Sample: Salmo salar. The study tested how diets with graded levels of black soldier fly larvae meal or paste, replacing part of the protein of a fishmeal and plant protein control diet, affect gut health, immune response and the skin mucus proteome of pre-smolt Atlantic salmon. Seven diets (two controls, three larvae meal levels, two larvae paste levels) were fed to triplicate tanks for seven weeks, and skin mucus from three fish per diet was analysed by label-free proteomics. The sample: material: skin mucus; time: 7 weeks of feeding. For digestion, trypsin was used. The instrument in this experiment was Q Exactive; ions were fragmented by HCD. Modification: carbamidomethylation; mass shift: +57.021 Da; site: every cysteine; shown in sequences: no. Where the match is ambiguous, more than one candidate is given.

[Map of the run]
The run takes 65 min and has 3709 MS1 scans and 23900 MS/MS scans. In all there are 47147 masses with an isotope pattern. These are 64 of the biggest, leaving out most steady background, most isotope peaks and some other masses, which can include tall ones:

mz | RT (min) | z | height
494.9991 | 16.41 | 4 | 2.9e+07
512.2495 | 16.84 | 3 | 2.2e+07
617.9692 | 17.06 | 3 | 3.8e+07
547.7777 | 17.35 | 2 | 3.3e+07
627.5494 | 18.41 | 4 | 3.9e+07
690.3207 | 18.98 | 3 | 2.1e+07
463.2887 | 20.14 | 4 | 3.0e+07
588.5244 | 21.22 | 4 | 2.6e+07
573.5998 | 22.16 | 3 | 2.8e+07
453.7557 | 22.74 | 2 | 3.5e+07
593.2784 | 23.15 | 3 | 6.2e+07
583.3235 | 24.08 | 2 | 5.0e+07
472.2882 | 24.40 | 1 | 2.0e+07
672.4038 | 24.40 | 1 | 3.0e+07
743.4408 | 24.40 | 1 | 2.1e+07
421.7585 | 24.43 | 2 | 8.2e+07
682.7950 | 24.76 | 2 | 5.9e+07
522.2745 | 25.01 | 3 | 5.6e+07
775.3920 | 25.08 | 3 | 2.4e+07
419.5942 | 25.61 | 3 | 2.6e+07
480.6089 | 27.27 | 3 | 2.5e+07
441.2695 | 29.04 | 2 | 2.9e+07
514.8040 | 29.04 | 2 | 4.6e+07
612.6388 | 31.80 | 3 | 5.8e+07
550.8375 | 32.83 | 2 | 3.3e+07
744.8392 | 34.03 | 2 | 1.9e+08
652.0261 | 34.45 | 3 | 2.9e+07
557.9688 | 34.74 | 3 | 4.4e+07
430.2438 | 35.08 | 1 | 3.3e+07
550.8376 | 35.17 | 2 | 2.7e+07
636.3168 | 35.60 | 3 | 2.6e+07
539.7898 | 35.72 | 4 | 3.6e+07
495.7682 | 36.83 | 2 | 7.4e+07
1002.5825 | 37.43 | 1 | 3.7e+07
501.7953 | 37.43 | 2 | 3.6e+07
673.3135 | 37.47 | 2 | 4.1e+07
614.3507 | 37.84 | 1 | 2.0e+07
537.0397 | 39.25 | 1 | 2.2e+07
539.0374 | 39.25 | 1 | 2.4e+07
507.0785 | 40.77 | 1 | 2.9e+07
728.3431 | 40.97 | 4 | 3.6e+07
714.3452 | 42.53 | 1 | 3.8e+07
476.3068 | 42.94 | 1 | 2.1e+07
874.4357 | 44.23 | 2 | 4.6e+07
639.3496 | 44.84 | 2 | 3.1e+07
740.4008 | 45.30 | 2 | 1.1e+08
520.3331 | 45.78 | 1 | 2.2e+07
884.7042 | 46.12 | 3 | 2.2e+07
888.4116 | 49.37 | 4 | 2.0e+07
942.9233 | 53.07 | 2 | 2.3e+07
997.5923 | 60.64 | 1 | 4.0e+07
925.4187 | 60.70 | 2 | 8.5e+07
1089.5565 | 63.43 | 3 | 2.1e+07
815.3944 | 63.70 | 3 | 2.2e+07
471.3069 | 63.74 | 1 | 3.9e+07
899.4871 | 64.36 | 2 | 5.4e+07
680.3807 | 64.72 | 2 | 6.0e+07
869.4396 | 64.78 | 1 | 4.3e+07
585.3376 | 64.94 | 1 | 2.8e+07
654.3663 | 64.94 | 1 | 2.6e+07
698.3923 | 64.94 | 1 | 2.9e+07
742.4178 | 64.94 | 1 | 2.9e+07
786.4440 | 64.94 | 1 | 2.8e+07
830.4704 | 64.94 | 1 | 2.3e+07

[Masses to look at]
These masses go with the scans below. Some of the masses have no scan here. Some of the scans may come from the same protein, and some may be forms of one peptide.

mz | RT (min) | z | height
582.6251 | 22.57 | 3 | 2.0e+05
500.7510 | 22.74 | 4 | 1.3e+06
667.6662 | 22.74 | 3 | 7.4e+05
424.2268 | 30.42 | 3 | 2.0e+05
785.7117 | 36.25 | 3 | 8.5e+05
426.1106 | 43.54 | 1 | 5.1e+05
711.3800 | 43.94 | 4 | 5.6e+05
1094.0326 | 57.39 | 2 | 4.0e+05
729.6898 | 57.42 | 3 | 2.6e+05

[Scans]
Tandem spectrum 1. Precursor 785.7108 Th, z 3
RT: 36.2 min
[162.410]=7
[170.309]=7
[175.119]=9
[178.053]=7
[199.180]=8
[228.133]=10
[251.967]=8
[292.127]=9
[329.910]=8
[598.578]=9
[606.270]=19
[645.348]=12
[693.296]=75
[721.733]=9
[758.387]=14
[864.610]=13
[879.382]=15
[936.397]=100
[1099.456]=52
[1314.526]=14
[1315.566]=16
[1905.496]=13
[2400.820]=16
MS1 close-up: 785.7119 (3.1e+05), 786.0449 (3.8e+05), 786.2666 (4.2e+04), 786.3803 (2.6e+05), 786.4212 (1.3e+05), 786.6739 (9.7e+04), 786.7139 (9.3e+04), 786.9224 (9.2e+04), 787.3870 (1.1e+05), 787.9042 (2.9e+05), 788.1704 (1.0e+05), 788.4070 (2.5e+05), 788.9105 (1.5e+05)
Peptide matches: {"LTKSPCALVASQYGWSGNMER": 0.90}
Matched peaks: y8 (936.397), y6 (693.296), y9 (1099.456), y5 (606.270), y7 (879.382), b7 (758.387), y1 (175.119), int. QY (292.127)

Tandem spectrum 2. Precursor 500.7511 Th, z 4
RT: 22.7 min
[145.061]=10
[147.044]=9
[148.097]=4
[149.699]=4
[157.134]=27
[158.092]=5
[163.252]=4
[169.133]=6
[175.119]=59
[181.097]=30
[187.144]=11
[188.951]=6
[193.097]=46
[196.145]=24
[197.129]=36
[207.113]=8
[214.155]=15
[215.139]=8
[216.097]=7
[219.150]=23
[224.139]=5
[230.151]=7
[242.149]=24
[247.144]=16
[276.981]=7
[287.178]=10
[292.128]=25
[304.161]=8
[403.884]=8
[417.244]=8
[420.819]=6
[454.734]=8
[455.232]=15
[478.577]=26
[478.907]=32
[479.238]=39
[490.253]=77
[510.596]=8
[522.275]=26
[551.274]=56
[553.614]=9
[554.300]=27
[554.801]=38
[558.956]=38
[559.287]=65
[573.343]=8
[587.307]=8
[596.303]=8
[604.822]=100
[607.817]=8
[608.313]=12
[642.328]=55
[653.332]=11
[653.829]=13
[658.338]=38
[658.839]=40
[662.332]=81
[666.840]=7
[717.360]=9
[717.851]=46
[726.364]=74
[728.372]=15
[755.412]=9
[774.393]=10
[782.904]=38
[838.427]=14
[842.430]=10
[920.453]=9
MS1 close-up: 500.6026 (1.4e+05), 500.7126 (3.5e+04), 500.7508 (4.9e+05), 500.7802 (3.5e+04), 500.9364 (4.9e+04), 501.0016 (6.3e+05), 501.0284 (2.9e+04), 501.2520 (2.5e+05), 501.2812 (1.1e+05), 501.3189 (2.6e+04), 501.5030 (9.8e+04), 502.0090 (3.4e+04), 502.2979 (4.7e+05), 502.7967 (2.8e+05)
Peptide matches: {"SGYQLQDTKAYGDRIER": 0.99}
Matched peaks: y10^2+ (604.822), y11^2+ (662.332), y8^2+ (490.253), y12^2+ (726.364), y1 (175.119), y12-NH3^2+ (717.851), y13^2+ (782.904), y9^2+ (554.300), y13^3+ (522.275), int. YQ (292.128), int. QL (242.149), int. QL-CO (214.155), y6-NH3 (728.372), y14-NH3^2+ (838.427), y11-NH3^2+ (653.829), y11-H2O^2+ (653.332), y13-NH3^2+ (774.393), b2 (145.061), y4^2+ (287.178), y12-H2O^2+ (717.360), y10-NH3^2+ (596.303), y4 (573.343), y2 (304.161), y3 (417.244), y7^2+ (454.734), int. TK (230.151), y1-NH3 (158.092)

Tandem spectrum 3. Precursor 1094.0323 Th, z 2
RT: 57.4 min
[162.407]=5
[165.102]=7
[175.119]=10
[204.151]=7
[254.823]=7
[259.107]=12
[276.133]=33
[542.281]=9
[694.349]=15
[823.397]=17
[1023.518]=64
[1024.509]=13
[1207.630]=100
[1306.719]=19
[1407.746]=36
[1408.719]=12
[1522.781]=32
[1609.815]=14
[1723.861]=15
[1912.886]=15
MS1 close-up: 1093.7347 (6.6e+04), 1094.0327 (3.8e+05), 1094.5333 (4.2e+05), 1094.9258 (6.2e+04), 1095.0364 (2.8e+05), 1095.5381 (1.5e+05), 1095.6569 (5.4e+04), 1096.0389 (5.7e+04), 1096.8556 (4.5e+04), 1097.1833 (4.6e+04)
Peptide matches: {"FQTSNSDTVLASLEQYVER": 0.99}
Matched peaks: y10 (1207.630), y8 (1023.518), y12 (1407.746), b2 (276.133), y13 (1522.781), y11 (1306.719), y6 (823.397), y5 (694.349), y15 (1723.861), y14 (1609.815), b2-NH3 (259.107), y1 (175.119)

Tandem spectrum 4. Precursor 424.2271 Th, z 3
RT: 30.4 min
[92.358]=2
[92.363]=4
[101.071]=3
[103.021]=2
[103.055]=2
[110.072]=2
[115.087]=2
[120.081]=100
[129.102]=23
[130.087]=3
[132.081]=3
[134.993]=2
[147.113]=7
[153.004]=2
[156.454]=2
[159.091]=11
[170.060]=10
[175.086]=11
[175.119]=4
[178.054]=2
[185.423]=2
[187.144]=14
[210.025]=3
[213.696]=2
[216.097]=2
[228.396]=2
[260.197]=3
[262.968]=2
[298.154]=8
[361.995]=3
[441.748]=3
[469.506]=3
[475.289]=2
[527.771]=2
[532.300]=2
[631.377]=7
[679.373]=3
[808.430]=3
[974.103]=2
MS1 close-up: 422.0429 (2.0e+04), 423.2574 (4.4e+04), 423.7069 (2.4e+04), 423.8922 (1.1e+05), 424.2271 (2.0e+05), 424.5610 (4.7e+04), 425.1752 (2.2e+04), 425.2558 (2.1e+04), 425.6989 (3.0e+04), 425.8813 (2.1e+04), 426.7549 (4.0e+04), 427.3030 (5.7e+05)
Peptide matches: {"FWKEFGTNIK picked at isotope +1": 0.95}
Matched peaks: Imm-F (120.081), y1-H2O (129.102), Imm-W (159.091), y1 (147.113), y6 (679.373), y1-NH3 (130.087), y2 (260.197), y7 (808.430), int. TN (216.097), y5 (532.300), y4 (475.289)

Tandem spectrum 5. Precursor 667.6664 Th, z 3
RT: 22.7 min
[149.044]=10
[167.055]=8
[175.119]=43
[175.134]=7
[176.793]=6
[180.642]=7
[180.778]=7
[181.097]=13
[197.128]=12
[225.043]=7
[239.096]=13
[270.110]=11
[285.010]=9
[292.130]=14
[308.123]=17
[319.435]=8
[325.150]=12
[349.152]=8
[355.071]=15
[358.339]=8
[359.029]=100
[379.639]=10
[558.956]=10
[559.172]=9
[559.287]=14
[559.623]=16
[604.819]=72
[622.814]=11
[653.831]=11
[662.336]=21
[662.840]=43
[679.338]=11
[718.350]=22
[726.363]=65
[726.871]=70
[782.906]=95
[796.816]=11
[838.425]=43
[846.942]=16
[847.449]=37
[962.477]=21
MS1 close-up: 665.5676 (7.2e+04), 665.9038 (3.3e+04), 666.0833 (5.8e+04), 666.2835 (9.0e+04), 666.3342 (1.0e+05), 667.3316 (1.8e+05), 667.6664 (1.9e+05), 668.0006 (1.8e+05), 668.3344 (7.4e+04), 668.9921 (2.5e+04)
Peptide matches: {"SGYQLQDTKAYGDRIER picked at isotope +1": 0.90}
Matched peaks: y13^2+ (782.906), y10^2+ (604.819), y12^2+ isotope (726.871), y12^2+ (726.363), y11^2+ isotope (662.840), y1 (175.119), y14-NH3^2+ (838.425), y14^2+ isotope (847.449), y11^2+ (662.336), y8-NH3 (962.477), b3 (308.123), y14^2+ (846.942), int. YQ (292.130), y11-NH3^2+ (653.831), int. GYQ (349.152)

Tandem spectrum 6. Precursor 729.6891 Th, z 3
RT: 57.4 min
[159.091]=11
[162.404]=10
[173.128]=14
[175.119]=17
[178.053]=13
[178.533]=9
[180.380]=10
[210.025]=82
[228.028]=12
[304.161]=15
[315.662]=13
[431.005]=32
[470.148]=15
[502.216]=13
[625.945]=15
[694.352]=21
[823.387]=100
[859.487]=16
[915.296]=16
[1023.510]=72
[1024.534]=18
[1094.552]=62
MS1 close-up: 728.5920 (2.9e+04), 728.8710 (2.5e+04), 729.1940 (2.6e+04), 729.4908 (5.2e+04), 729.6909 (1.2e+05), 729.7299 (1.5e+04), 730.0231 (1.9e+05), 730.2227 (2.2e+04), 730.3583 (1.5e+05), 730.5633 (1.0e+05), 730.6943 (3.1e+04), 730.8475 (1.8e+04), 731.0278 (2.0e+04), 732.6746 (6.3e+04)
Same neutral mass as scan 3, at another charge and at about the same time. Shared peaks include scan 3's y1, y5, y6 and y8.
Peptide matches: {"FQTSNSDTVLASLEQYVER": 0.90}
Matched peaks: y6 (823.387), y8 (1023.510), y9 (1094.552), y5 (694.352), y1 (175.119), y2 (304.161)

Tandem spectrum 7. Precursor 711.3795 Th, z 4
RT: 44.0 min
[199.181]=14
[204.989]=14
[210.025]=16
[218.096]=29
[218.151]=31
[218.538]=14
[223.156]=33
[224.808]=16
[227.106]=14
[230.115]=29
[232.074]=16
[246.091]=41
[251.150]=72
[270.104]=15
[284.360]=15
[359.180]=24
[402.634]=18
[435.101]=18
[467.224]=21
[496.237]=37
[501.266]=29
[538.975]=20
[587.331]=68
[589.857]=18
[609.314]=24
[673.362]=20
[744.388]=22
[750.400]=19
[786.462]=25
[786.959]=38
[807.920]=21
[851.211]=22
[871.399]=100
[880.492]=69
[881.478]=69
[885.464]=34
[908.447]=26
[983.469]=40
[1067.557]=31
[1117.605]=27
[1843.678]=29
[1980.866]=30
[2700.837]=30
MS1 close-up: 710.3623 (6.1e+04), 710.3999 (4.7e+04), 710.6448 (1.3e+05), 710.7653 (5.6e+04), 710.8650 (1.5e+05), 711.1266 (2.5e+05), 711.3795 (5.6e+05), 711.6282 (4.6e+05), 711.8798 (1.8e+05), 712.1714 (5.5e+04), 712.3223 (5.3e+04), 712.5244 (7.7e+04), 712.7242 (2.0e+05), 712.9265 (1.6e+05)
Peptide matches: {"NMLHITDTGVGMTKEDLIRNLGTIAK picked at isotope +1": 0.90}
Matched peaks: y16^2+ (880.492), y16^3+ (587.331), b2 (246.091), b9 (983.469), y14^2+ isotope (786.959), b4 (496.237), y2 (218.151), a2 (218.096), b8-H2O (908.447), y14^2+ (786.462), b5 (609.314), b3 (359.180), int. HITD (467.224)

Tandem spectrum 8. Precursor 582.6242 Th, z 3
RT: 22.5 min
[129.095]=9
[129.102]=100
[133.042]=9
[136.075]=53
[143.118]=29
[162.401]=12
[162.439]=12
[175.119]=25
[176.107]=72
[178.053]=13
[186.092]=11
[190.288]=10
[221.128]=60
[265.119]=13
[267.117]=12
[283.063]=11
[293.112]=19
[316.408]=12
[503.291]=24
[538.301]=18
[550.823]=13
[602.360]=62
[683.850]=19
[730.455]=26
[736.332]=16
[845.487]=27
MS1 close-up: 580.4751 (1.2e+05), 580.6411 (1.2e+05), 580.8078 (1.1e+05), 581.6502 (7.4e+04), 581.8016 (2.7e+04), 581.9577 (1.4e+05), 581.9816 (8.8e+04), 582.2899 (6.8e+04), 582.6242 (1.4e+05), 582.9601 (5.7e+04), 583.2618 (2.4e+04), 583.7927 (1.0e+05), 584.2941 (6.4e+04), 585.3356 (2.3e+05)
Peptide matches: {"FTEYETQDKVISQR picked at isotope +2": 0.90}
Matched peaks: y5 (602.360), a2 (221.128), Imm-Y (136.075), y7 (845.487), y6 (730.455), y1 (175.119), y4 (503.291), y11^2+ (683.850), int. EY (293.112), int. EY-CO (265.119)

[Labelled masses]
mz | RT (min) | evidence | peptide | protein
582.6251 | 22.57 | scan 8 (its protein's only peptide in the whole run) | FTEYETQDKVISQR picked at isotope +2 | TADBP (rests on one peptide)
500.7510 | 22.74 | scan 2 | SGYQLQDTKAYGDRIER | Endoplasmin (A0A1S3KS25)
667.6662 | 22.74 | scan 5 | SGYQLQDTKAYGDRIER picked at isotope +1 | Endoplasmin (A0A1S3KS25)
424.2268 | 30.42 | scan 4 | FWKEFGTNIK picked at isotope +1 | Endoplasmin (A0A1S3KS25)
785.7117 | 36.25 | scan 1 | LTKSPCALVASQYGWSGNMER | Endoplasmin (A0A1S3KS25)
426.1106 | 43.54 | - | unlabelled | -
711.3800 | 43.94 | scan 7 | NMLHITDTGVGMTKEDLIRNLGTIAK picked at isotope +1 | Endoplasmin (A0A1S3KS25)
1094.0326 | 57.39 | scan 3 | FQTSNSDTVLASLEQYVER | Endoplasmin (A0A1S3KS25)
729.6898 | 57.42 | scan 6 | FQTSNSDTVLASLEQYVER | Endoplasmin (A0A1S3KS25)

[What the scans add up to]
- Scans 1, 2, 3, 4, 5, 6 and 7: 5 peptides of Endoplasmin (LOC106561706, A0A1S3KS25). These scans cover residues 143-168, 485-494, 513-531, 641-661 and 726-742 of its 799 residues.